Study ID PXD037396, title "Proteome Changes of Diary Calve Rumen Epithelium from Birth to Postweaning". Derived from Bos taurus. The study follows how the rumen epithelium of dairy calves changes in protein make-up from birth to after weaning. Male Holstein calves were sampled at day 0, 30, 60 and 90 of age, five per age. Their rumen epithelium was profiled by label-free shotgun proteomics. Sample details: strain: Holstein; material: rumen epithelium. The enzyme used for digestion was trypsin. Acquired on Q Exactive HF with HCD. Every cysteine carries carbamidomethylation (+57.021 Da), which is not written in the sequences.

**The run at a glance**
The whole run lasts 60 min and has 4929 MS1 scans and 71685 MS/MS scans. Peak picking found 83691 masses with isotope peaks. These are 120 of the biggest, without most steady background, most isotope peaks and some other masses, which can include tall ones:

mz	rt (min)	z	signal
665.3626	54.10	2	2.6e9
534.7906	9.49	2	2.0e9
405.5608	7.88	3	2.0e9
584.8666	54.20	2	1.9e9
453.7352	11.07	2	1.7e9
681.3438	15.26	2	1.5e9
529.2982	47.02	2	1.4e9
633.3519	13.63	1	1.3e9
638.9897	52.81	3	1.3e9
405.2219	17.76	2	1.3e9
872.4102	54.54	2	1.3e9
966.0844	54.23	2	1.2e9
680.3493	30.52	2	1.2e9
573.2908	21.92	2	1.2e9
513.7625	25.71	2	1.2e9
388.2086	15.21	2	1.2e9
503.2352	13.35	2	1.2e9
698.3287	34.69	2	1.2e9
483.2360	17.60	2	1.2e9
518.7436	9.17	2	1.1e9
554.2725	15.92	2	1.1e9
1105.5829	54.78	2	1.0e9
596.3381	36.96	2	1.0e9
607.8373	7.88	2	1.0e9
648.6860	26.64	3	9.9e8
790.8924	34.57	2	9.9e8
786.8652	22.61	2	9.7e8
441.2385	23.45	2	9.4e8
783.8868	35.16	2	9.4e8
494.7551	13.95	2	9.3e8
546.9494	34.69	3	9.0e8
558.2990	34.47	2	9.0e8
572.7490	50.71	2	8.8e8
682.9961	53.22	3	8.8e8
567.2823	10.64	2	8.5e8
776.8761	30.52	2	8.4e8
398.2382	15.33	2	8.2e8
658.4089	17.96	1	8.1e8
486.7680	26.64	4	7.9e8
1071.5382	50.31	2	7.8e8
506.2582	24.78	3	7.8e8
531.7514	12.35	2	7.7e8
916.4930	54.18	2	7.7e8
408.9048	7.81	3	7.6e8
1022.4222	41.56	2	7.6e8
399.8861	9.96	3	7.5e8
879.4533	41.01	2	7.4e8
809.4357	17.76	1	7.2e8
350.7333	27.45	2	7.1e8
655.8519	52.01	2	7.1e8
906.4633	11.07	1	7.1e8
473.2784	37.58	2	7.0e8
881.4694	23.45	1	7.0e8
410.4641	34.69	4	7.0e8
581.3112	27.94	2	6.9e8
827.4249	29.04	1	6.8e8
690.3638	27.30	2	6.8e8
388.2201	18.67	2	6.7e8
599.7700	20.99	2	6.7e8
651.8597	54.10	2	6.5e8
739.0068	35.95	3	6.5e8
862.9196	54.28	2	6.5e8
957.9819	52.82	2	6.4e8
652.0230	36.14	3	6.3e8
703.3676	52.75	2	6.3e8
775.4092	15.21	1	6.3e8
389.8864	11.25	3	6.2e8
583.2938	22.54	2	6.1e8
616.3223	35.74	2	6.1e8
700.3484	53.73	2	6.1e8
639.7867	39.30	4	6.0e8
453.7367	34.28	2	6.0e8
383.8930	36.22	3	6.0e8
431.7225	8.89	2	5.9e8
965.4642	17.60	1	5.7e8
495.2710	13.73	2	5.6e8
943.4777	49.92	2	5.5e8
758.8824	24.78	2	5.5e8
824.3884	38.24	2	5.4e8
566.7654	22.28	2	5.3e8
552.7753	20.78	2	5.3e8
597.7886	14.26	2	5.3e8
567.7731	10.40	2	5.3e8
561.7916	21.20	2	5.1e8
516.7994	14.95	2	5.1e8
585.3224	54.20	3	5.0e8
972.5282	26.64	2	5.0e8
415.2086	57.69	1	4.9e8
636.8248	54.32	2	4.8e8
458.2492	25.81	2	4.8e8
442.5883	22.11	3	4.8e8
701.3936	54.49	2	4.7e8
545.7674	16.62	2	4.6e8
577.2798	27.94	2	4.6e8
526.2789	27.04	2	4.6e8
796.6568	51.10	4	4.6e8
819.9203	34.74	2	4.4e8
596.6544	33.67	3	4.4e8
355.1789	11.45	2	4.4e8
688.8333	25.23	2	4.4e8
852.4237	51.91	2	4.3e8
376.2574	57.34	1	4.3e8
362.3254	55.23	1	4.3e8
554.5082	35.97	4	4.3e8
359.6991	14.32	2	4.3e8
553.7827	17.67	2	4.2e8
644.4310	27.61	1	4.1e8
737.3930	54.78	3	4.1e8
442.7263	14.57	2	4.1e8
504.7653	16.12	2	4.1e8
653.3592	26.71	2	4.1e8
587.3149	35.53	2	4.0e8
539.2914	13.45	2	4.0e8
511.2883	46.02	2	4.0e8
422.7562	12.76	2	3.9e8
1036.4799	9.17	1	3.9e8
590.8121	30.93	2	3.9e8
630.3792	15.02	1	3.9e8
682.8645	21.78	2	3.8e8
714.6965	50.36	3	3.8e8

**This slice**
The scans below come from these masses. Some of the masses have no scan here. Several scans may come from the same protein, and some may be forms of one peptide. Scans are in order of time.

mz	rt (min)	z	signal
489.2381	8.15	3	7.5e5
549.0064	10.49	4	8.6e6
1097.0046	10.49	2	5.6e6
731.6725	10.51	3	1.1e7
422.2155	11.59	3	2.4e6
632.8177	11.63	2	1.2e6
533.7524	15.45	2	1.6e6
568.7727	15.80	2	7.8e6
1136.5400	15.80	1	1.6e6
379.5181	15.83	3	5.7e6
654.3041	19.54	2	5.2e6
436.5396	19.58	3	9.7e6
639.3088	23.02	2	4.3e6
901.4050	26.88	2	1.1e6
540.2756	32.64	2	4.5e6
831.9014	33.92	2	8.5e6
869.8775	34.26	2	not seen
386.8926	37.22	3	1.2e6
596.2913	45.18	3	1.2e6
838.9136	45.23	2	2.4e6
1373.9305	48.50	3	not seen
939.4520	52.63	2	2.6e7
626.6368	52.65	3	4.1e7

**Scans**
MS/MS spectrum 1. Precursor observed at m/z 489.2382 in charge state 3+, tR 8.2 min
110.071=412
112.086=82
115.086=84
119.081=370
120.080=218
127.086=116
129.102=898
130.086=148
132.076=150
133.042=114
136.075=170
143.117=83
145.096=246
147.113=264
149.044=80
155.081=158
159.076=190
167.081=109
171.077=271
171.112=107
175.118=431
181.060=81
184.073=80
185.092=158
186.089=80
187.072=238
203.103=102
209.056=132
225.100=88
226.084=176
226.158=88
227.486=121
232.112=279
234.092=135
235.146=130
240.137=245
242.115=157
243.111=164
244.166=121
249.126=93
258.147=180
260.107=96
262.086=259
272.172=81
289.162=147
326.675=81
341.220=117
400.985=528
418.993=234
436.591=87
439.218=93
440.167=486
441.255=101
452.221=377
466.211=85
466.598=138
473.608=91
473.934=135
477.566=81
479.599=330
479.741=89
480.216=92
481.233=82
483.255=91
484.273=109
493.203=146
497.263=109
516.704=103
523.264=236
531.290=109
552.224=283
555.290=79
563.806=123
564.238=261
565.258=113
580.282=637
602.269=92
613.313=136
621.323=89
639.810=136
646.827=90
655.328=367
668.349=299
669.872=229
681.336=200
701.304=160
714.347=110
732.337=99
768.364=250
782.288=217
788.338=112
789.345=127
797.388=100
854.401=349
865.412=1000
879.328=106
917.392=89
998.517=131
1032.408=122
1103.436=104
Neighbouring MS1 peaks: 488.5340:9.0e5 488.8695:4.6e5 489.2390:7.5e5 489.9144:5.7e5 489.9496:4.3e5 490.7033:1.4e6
Annotation:
y1 175.118
y2 289.162
y3 452.221
y4 523.264
y5 580.282
y6 681.336
y7 768.364
y8 865.412
y9²⁺ 497.263
b2 243.111
b2-H2O 225.100
b2-NH3 226.084
imm. R-NH3 112.086
imm. Y 136.075
Top hit: NQTEKPSTGAYNR, probability 99%

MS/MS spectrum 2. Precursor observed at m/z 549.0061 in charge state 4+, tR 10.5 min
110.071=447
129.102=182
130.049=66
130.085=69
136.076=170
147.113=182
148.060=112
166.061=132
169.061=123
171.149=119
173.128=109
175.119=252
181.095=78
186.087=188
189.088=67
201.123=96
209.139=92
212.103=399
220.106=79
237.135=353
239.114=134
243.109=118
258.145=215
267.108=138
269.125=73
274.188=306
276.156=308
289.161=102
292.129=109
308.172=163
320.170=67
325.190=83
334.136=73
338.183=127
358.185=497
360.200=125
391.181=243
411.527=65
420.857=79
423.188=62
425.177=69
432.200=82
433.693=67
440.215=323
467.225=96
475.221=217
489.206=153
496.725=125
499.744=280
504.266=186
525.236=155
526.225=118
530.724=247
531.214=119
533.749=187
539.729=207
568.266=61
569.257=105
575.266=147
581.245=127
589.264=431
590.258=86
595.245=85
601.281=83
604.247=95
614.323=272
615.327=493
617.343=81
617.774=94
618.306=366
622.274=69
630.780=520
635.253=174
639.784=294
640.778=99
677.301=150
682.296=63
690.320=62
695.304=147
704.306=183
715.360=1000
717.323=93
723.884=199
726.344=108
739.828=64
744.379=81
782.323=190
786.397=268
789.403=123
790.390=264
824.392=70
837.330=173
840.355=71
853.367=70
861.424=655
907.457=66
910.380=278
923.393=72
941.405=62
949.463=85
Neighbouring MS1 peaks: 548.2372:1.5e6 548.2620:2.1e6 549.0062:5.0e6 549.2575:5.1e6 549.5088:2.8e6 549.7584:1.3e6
Annotation:
y1 147.113
y2 276.156
y3 391.181
y4 504.266
y5 618.306
y6 715.360
y6²⁺ 358.185
y7 786.397
y11²⁺ 601.281
b2 201.123
b3 338.183
b4 467.225
b5 568.266
b7 726.344
b8²⁺ 432.200
b9²⁺ 496.725
b10²⁺ 525.236
b11²⁺ 589.264
b12²⁺ 639.784
b13²⁺ 704.306
b14²⁺ 739.828
y1-H2O 129.102
y1-NH3 130.085
y2-H2O 258.145
y9-H2O²⁺ 499.744
b3-H2O 320.170
b12-H2O²⁺ 630.780
b13-H2O²⁺ 695.304
a2 173.128
int SAHE 425.177
int PNID 440.215
int PNIDE 569.257
imm. H 110.071
Top hit: VTHETSAHEGQTEAPNIDEK, probability 99%

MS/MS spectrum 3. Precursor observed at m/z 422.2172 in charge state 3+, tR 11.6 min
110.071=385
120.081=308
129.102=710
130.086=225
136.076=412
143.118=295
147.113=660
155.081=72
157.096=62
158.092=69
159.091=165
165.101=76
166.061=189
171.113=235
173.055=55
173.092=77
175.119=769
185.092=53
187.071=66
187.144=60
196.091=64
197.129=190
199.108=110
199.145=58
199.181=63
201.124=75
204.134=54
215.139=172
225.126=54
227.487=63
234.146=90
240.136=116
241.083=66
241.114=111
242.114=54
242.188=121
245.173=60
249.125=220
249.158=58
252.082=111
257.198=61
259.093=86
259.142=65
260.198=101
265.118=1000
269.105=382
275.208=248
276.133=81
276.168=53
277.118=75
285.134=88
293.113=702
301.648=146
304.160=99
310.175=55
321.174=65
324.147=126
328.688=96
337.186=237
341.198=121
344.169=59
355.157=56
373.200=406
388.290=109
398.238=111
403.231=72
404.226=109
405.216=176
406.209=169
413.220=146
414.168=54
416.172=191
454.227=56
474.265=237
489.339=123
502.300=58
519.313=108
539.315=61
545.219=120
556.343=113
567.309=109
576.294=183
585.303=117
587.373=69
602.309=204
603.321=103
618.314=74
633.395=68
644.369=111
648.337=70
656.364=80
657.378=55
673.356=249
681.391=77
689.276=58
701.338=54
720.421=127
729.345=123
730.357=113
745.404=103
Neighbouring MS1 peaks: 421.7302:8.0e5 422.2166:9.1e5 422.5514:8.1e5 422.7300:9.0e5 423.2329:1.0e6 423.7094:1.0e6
Annotation:
y1 147.113
y2 275.208
y3 388.290
y4 489.339
y4²⁺ 245.173
y6 633.395
y7 720.421
y10²⁺ 567.309
b2 269.105
b3 416.172
b4 545.219
b6 689.276
y1-H2O 129.102
y1-NH3 130.086
y2-H2O 257.198
a2 241.114
imm. H 110.071
imm. F 120.081
Top hit: MHFESGSTLKK, probability 99%

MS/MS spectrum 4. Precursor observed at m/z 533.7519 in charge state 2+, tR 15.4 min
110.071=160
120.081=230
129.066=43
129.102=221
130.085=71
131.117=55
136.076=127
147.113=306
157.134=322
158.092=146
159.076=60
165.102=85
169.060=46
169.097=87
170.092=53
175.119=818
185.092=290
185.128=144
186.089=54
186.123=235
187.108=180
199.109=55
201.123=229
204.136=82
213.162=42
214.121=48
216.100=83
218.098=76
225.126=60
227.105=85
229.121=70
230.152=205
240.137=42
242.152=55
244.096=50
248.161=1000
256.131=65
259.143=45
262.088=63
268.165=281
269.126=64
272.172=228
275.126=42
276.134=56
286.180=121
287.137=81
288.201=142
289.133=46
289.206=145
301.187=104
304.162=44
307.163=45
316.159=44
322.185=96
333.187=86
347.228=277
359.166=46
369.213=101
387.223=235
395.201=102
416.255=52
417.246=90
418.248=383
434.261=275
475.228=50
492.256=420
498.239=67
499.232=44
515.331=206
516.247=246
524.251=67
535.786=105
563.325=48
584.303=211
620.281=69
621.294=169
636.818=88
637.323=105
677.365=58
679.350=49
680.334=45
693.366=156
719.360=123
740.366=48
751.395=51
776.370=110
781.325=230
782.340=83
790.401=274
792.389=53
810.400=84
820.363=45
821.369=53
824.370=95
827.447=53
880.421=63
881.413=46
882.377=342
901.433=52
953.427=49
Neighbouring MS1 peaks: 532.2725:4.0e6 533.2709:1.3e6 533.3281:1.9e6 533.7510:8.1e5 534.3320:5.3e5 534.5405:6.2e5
Annotation:
y1 175.119
y3 395.201
y4 492.256
y5 621.294
y6 781.325
y7 882.377
y8²⁺ 498.239
b2 185.128
b3 286.180
y1-NH3 158.092
y4-NH3 475.228
b3-H2O 268.165
a2 157.134
imm. Y 136.076
Top hit: ALTCEPGYR, probability 99%

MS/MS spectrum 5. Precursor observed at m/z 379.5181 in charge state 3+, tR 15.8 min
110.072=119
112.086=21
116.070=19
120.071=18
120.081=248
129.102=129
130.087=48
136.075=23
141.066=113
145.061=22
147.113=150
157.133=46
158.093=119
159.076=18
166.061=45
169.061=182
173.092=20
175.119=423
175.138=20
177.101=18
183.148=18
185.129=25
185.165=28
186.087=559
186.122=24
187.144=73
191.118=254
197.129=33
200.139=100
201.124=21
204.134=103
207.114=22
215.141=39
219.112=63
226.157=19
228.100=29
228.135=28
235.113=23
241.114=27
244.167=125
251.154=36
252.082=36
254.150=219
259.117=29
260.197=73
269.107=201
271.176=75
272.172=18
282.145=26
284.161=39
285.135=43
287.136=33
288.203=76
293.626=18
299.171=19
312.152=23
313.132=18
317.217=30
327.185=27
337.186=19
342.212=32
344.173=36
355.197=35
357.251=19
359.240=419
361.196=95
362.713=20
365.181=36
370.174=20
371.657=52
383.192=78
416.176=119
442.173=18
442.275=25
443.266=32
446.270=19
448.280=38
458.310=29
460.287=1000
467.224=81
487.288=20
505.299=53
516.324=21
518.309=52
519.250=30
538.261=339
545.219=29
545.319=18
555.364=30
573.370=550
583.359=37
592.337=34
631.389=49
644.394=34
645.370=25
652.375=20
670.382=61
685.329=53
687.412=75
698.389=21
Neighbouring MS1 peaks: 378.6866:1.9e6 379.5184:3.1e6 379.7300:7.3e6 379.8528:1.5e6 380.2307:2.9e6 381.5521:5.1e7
Compared with scan 3, this peptide measures about 128.10 Da lighter. Recurring here: that scan's b2, b3, b4 and y1. Shifted by that mass: that scan's y3 to 260.197 (y2 here), y6 to 505.299 (y5 here), y7 to 592.337 (y6 here).
Annotation:
y1 147.113
y2 260.197
y4 448.280
y5 505.299
y6 592.337
b2 269.107
b3 416.176
b4 545.219
y1-H2O 129.102
y1-NH3 130.087
y5-H2O 487.288
a2 241.114
imm. H 110.072
imm. F 120.081
Top hit: MHFESGSTLK, probability 99%

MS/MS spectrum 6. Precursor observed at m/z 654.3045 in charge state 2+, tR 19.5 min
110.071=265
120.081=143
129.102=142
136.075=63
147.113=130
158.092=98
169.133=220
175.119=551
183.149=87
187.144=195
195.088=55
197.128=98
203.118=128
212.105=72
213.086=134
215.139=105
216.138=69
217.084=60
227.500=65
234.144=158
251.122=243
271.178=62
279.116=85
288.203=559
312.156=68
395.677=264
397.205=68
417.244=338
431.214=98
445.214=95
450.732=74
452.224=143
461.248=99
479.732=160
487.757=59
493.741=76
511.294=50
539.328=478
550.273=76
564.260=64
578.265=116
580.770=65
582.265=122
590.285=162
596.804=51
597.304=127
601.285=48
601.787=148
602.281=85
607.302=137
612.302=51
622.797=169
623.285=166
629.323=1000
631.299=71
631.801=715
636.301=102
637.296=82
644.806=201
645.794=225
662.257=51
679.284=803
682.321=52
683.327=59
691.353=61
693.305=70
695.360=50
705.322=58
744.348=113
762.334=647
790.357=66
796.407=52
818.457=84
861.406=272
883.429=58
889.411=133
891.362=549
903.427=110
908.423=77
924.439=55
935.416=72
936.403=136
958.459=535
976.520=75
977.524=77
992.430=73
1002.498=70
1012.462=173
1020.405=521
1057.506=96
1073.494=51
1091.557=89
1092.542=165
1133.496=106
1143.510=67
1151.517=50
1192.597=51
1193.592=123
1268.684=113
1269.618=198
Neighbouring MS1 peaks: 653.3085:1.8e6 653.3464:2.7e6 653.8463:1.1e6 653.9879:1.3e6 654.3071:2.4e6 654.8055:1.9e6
Annotation:
y1 175.119
y2 288.203
y3 417.244
y5 629.323
y6 744.348
y7²⁺ 450.732
y9²⁺ 580.770
b2 279.116
b4 564.260
b5 679.284
b7 891.362
b8 1020.405
b9 1133.496
y1-NH3 158.092
y2-NH3 271.178
y5-NH3 612.302
y7-NH3 883.429
y8-NH3 1012.462
y9-NH3 1143.510
b5-NH3 662.257
a2 251.122
parent-NH3²⁺ 645.794
imm. F 120.081
Top hit: FMERDPDELR, probability 99%
Further peaks fit a co-eluting peptide: LPNQTHPDVPVGDESQAR/3 at m/z 653.99, with y4 461.248, y5 590.285, b6 691.353, y7 762.334, y8 861.406, b8 903.427, y9 958.459, b9 1002.498

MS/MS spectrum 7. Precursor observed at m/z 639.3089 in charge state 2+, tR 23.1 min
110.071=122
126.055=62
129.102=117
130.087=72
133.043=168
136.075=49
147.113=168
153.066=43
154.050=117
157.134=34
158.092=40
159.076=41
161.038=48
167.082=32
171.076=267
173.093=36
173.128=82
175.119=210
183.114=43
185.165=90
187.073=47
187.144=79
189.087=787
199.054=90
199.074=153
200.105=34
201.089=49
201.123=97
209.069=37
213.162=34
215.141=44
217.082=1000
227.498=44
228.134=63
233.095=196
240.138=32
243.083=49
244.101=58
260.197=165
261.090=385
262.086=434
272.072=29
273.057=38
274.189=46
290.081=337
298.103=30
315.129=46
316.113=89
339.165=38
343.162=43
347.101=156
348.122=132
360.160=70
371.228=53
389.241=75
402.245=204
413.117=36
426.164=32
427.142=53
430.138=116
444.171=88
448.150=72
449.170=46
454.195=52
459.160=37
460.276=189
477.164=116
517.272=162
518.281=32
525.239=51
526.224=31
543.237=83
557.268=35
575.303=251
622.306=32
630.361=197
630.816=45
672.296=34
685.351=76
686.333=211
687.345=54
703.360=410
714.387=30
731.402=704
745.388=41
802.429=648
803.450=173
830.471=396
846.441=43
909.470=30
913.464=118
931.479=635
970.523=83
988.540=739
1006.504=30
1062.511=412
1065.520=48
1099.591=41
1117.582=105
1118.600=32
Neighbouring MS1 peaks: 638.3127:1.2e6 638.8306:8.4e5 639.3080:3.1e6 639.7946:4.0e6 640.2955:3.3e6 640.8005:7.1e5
Annotation:
y1 175.119
y2 274.189
y3 402.245
y4 517.272
y5 630.361
y6 731.402
y7 830.471
y9 988.540
y10 1117.582
b2 290.081
b3 347.101
b4 448.150
y1-NH3 158.092
y9-H2O 970.523
b2-H2O 272.072
b4-H2O 430.138
a1 133.043
a2 262.086
int DQV 343.162
Top hit: CEGTVTLDQVR, probability 99%

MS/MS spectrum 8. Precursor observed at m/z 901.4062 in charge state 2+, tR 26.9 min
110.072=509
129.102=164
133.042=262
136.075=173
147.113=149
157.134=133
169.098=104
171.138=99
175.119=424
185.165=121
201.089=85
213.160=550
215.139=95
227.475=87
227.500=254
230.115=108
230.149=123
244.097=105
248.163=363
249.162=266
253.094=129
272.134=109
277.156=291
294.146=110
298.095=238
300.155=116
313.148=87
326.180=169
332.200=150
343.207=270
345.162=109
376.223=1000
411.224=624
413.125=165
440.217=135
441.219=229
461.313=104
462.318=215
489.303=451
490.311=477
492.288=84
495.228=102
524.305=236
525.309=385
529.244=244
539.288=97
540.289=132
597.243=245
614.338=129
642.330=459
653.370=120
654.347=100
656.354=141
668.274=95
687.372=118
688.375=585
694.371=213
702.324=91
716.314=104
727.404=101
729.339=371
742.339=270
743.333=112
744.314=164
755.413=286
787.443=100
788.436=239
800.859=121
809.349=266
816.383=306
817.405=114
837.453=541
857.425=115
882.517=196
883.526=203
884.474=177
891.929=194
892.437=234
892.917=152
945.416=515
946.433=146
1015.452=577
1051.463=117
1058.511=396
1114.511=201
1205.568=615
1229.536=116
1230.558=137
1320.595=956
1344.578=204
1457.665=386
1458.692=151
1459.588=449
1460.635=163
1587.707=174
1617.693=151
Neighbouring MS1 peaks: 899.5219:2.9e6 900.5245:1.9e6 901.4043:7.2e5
Annotation:
y1 175.119
y3 343.207
y6 656.354
y7 816.383
y8 945.416
y9 1058.511
y10 1205.568
y11 1320.595
y12 1457.665
y12²⁺ 729.339
y13 1617.693
y13²⁺ 809.349
b3 345.162
b5 597.243
b6 744.314
b12 1459.588
y3-NH3 326.180
a2 157.134
a6 716.314
int CHD 413.125
imm. H 110.072
imm. C(cam) 133.042
Top hit: ALCHDFLECQNAPAR, probability 99%

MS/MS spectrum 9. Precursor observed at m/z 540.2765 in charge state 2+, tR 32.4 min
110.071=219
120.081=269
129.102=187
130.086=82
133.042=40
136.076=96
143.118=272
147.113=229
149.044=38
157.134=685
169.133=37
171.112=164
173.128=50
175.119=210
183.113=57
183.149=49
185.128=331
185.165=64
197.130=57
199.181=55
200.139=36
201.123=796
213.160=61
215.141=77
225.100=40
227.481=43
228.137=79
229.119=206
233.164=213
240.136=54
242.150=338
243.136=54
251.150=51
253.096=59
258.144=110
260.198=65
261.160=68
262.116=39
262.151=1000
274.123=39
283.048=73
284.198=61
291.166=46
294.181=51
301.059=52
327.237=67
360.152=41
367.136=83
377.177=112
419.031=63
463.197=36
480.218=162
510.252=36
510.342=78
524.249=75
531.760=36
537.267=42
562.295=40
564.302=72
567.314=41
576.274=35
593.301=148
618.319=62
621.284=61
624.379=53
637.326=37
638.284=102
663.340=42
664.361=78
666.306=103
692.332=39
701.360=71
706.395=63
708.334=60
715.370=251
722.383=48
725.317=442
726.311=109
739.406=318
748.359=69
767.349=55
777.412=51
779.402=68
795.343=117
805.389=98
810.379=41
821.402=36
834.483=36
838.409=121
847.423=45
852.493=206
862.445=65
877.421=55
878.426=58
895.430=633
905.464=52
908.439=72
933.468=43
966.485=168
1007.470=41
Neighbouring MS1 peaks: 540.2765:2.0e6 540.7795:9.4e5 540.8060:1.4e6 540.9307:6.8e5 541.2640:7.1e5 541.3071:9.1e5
Annotation:
y1 175.119
y2 262.151
y3 377.177
y4 524.249
y5 638.284
y6 725.317
y7 838.409
y8 895.430
b2 185.128
b3 242.150
y3-NH3 360.152
y8-H2O 877.421
a2 157.134
parent-NH3²⁺ 531.760
int GLS-H2O 240.136
int GLS 258.144
int LGL 284.198
imm. F 120.081
y8-H2O M+1 878.426
Top hit: ALGLSNFN(deam)SR, probability 99%

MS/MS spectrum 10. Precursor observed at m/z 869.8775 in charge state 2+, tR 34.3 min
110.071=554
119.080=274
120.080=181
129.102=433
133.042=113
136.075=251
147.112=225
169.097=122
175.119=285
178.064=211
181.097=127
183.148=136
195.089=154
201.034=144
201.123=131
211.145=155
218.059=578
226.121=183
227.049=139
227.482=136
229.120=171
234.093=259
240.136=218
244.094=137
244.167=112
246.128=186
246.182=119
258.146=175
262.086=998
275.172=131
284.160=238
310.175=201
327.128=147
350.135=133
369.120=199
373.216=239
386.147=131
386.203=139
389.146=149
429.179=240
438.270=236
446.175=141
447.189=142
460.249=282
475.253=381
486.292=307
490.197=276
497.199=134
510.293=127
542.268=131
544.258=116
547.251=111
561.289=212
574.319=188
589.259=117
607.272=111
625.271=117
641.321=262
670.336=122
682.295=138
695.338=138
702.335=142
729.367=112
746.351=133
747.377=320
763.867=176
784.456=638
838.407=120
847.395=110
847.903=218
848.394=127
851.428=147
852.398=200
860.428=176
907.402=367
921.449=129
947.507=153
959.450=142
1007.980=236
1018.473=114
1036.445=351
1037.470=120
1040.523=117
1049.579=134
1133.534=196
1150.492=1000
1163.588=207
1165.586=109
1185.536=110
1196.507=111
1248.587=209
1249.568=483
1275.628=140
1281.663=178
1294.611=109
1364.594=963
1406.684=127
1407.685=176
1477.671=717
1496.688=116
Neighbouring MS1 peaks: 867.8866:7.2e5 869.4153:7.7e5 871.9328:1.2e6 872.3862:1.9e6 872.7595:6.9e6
Annotation:
y1 175.119
y3 373.216
y4 460.249
y5 561.289
y6 747.377
y7 907.402
y8 1036.445
y9 1150.492
y10 1249.568
y11 1364.594
y12 1477.671
b2 262.086
b4 490.197
b5 589.259
y6-H2O 729.367
a2 234.093
int CID 389.146
imm. C(cam) 133.042
Top hit: TCIDVNECWTSPTR, probability 99%

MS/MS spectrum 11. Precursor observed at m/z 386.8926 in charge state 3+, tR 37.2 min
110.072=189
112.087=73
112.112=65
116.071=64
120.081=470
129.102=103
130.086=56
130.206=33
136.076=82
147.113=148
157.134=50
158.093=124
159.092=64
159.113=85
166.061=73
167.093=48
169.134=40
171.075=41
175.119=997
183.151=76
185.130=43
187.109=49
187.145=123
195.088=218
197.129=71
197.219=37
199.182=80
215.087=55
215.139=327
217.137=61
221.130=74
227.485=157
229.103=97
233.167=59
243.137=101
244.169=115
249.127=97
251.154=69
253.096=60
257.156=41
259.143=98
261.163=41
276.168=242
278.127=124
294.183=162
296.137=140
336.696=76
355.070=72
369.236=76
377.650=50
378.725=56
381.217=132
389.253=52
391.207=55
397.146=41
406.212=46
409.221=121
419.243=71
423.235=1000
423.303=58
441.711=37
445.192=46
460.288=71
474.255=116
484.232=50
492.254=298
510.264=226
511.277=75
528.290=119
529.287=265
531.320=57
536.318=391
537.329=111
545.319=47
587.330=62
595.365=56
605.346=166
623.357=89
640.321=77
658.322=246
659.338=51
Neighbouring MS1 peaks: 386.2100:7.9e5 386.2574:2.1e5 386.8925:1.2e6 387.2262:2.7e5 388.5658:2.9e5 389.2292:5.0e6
Annotation:
y1 175.119
y2 276.168
y3 423.235
y4 536.318
b2 195.088
b3 296.137
b4 409.221
b5 510.264
b6 623.357
y1-NH3 158.093
y2-NH3 259.143
y3-NH3 406.212
b3-H2O 278.127
b4-H2O 391.207
b5-H2O 492.254
b6-H2O 605.346
a2 167.093
parent-NH3³⁺ 381.217
int TL-CO 187.145
int TL-H2O 197.129
int TL 215.139
int IF-CO 233.167
int IF 261.163
imm. H 110.072
imm. R-NH3 112.087
imm. F 120.081
Top hit: GHTLTLIFTR, probability 99%

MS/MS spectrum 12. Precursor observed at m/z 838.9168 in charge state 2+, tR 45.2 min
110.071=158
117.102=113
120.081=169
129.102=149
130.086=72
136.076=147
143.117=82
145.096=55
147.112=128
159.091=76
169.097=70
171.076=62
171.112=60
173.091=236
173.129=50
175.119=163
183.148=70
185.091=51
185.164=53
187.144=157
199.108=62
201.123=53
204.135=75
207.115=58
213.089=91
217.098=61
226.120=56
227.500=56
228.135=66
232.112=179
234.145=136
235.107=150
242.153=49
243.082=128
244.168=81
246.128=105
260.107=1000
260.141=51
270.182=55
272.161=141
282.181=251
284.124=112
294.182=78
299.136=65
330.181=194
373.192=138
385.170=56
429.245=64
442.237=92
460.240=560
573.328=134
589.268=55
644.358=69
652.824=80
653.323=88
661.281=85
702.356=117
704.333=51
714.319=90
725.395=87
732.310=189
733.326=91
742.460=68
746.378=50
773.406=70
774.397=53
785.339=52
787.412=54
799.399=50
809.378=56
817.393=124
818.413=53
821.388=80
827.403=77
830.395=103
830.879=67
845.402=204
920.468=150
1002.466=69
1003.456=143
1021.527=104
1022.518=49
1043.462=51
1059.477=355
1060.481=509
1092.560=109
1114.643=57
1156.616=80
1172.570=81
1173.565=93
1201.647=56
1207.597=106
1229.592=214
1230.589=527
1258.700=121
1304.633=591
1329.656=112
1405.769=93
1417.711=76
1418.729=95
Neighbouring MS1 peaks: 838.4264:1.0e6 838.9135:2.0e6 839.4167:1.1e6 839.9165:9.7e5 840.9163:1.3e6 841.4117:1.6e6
Annotation:
y1 147.112
y2 234.145
y4 460.240
y5 573.328
y6 644.358
y7 773.406
y8 920.468
y9 1021.527
y10 1092.560
y11 1207.597
y12 1304.633
y12²⁺ 652.824
y13 1417.711
b2 260.107
b3 373.192
y1-H2O 129.102
y1-NH3 130.086
y4-H2O 442.237
a2 232.112
parent-NH3²⁺ 830.395
int ALP 282.181
int PDA 284.124
int PDAT 385.170
int PDATFE 661.281
imm. F 120.081
y12²⁺ M+1 653.323
Top hit: VCLPDATFEALPESK, probability 99%
Further peaks fit a co-eluting peptide: FSLVGIGGQDLNEGNR/2 at m/z 838.42, with y1 175.119, b2 235.107, y5 589.268, y6 702.356, y9 1002.466, y10 1059.477, y11 1172.570, y12 1229.592

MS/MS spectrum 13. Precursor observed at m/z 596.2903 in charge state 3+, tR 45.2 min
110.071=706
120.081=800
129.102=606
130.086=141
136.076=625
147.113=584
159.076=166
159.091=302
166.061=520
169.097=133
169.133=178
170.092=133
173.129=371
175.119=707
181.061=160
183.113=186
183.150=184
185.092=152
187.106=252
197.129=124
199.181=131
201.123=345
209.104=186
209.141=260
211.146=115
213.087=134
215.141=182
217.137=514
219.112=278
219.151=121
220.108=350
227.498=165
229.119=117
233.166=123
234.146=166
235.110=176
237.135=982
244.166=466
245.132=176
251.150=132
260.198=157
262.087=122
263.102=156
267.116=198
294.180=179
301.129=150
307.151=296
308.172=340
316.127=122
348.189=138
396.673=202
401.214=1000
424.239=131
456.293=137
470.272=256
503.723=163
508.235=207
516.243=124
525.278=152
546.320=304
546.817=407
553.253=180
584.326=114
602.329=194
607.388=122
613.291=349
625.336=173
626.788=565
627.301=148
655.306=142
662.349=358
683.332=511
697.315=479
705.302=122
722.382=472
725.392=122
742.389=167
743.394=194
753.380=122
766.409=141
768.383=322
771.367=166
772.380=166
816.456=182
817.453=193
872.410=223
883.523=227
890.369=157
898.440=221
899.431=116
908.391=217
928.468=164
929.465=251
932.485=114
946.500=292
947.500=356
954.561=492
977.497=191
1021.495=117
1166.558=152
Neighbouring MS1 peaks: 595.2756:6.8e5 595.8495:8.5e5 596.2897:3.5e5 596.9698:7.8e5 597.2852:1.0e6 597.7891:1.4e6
Annotation:
y1 175.119
y3 401.214
y4 516.243
y5 613.291
y5²⁺ 307.151
y7 771.367
y8 872.410
y10 1166.558
b2 211.146
b6 768.383
y6-NH3 697.315
b11-H2O²⁺ 627.301
a2 183.150
int PCIH 508.235
int PCIHF 655.306
imm. H 110.071
imm. F 120.081
Top hit: LPCIHFFTGTPDPER, probability 99%

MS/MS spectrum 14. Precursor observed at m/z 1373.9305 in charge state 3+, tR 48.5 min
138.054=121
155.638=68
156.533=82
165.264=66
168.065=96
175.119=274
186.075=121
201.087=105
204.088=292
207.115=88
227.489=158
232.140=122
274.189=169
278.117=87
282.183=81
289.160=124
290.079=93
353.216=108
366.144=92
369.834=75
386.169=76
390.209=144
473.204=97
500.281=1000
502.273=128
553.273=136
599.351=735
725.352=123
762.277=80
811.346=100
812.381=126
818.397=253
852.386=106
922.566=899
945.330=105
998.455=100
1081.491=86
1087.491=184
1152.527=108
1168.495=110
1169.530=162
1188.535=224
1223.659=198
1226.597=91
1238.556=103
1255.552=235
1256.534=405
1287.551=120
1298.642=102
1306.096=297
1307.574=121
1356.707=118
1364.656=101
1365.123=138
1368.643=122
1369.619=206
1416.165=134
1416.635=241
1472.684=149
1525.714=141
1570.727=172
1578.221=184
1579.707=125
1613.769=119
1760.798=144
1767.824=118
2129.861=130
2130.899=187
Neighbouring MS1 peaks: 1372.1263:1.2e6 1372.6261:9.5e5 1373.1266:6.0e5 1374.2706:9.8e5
Annotation:
y1 175.119
y2 274.189
y4 500.281
y5 599.351
y8 922.566
y11 1223.659
y22²⁺ 1306.096
y25²⁺ 1472.684
y27²⁺ 1578.221
b2 201.087
b4 386.169
b5 473.204
b7 762.277
b12 1287.551
b9-H2O 945.330
Top hit: AEGQSCESNPNLGYPCNHVMLSCCEGEDPLIVPEVR as its M+2 isotope, probability 85%

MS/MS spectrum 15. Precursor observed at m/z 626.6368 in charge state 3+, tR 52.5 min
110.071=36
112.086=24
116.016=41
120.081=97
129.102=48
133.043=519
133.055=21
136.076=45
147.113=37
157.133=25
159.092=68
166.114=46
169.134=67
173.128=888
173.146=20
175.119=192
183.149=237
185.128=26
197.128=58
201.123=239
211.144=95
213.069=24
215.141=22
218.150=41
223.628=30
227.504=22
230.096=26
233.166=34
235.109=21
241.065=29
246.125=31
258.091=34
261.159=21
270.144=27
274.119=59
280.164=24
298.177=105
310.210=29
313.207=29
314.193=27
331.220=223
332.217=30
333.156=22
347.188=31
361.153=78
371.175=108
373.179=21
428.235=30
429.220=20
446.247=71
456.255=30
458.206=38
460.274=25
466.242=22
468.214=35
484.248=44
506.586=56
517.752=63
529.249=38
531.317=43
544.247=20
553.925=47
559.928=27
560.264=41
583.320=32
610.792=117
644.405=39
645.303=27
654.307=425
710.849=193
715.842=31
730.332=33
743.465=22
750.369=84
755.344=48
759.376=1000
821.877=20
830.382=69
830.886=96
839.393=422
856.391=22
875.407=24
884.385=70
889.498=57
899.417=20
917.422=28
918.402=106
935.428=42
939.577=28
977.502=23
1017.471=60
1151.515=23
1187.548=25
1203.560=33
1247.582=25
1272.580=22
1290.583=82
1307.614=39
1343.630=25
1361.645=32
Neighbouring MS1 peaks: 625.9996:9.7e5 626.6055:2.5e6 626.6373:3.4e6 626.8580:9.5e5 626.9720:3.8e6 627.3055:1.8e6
Annotation:
y1 175.119
y2 331.220
y2²⁺ 166.114
y3 446.247
y3²⁺ 223.628
y7 935.428
y7²⁺ 468.214
y8²⁺ 517.752
y9²⁺ 610.792
y10 1307.614
y10²⁺ 654.307
y11²⁺ 710.849
y12²⁺ 759.376
y12³⁺ 506.586
y13²⁺ 839.393
y13³⁺ 559.928
b2 201.123
b3 361.153
b4 458.206
y2-H2O 313.207
y2-NH3 314.193
y3-H2O 428.235
y3-NH3 429.220
y4-NH3 544.247
y5-NH3 730.332
y6-H2O 830.382
y7-H2O 917.422
y7-NH3 918.402
y8-NH3 1017.471
y9-NH3 1203.560
y10-NH3 1290.583
y10-H2O²⁺ 645.303
y12-H2O²⁺ 750.369
y13-NH3²⁺ 830.886
a2 173.128
a3 333.156
int PI-CO 183.149
int PI 211.144
int CP-CO 230.096
int LC-CO 246.125
int CP 258.091
int LC 274.119
int PIS-H2O 280.164
int PIS 298.177
int LCP 371.175
int PISWV 583.320
imm. R-NH3 112.086
imm. C(cam) 133.043
imm. W 159.092
y13³⁺ M+1 560.264
Top hit: SLCPISWVSTWDDRR, probability 99%
Further peaks fit a co-eluting peptide: AWRDPEEPVLLKEPVVLALAEK/4 at m/z 626.35, with y1 147.113, y4 460.274, b4 529.249, y7 743.465, b6 755.344, b7 884.385

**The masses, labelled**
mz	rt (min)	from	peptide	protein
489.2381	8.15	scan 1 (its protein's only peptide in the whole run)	NQTEKPSTGAYNR	LMOD1 (rests on one peptide)
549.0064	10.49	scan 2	VTHETSAHEGQTEAPNIDEK	UCHL3
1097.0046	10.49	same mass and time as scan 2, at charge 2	VTHETSAHEGQTEAPNIDEK	UCHL3
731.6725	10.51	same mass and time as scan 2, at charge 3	VTHETSAHEGQTEAPNIDEK	UCHL3
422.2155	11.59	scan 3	MHFESGSTLKK	UCHL3
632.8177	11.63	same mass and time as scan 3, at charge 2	MHFESGSTLKK	UCHL3
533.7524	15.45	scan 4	ALTCEPGYR	FBLN2
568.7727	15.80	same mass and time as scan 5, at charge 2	MHFESGSTLK	UCHL3
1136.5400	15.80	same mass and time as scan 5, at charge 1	MHFESGSTLK	UCHL3
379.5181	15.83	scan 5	MHFESGSTLK	UCHL3
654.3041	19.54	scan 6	FMERDPDELR	UCHL3
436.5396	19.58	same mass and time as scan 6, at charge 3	FMERDPDELR	UCHL3
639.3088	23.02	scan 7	CEGTVTLDQVR	CATHL1
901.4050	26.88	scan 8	ALCHDFLECQNAPAR	FBLN2
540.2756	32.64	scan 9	ALGLSNFN(deam)SR	AKR1A1
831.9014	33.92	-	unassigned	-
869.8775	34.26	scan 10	TCIDVNECWTSPTR	FBLN2
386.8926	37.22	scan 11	GHTLTLIFTR	LAMP1
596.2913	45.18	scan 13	LPCIHFFTGTPDPER	SCRN3
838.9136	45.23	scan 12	VCLPDATFEALPESK	Transmembrane protease serine (E1BJM8)
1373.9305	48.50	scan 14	AEGQSCESNPNLGYPCNHVMLSCCEGEDPLIVPEVR as its M+2 isotope	FBLN2
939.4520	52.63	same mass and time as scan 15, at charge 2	SLCPISWVSTWDDRR	COX6B1
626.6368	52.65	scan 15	SLCPISWVSTWDDRR	COX6B1

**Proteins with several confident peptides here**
- Scans 2, 3, 5 and 6: 4 peptides of Ubiquitin carboxyl-terminal hydrolase isozyme L3 (UCHL3, Q2TBG8). These scans cover residues 111-121, 146-165 and 212-221 of its 230 residues.
- Scans 4, 8, 10 and 14: 4 peptides of Fibulin-2 (FBLN2, E1BEB4). These scans cover residues 506-541, 771-779, 921-934 and 1094-1108 of its 1207 residues.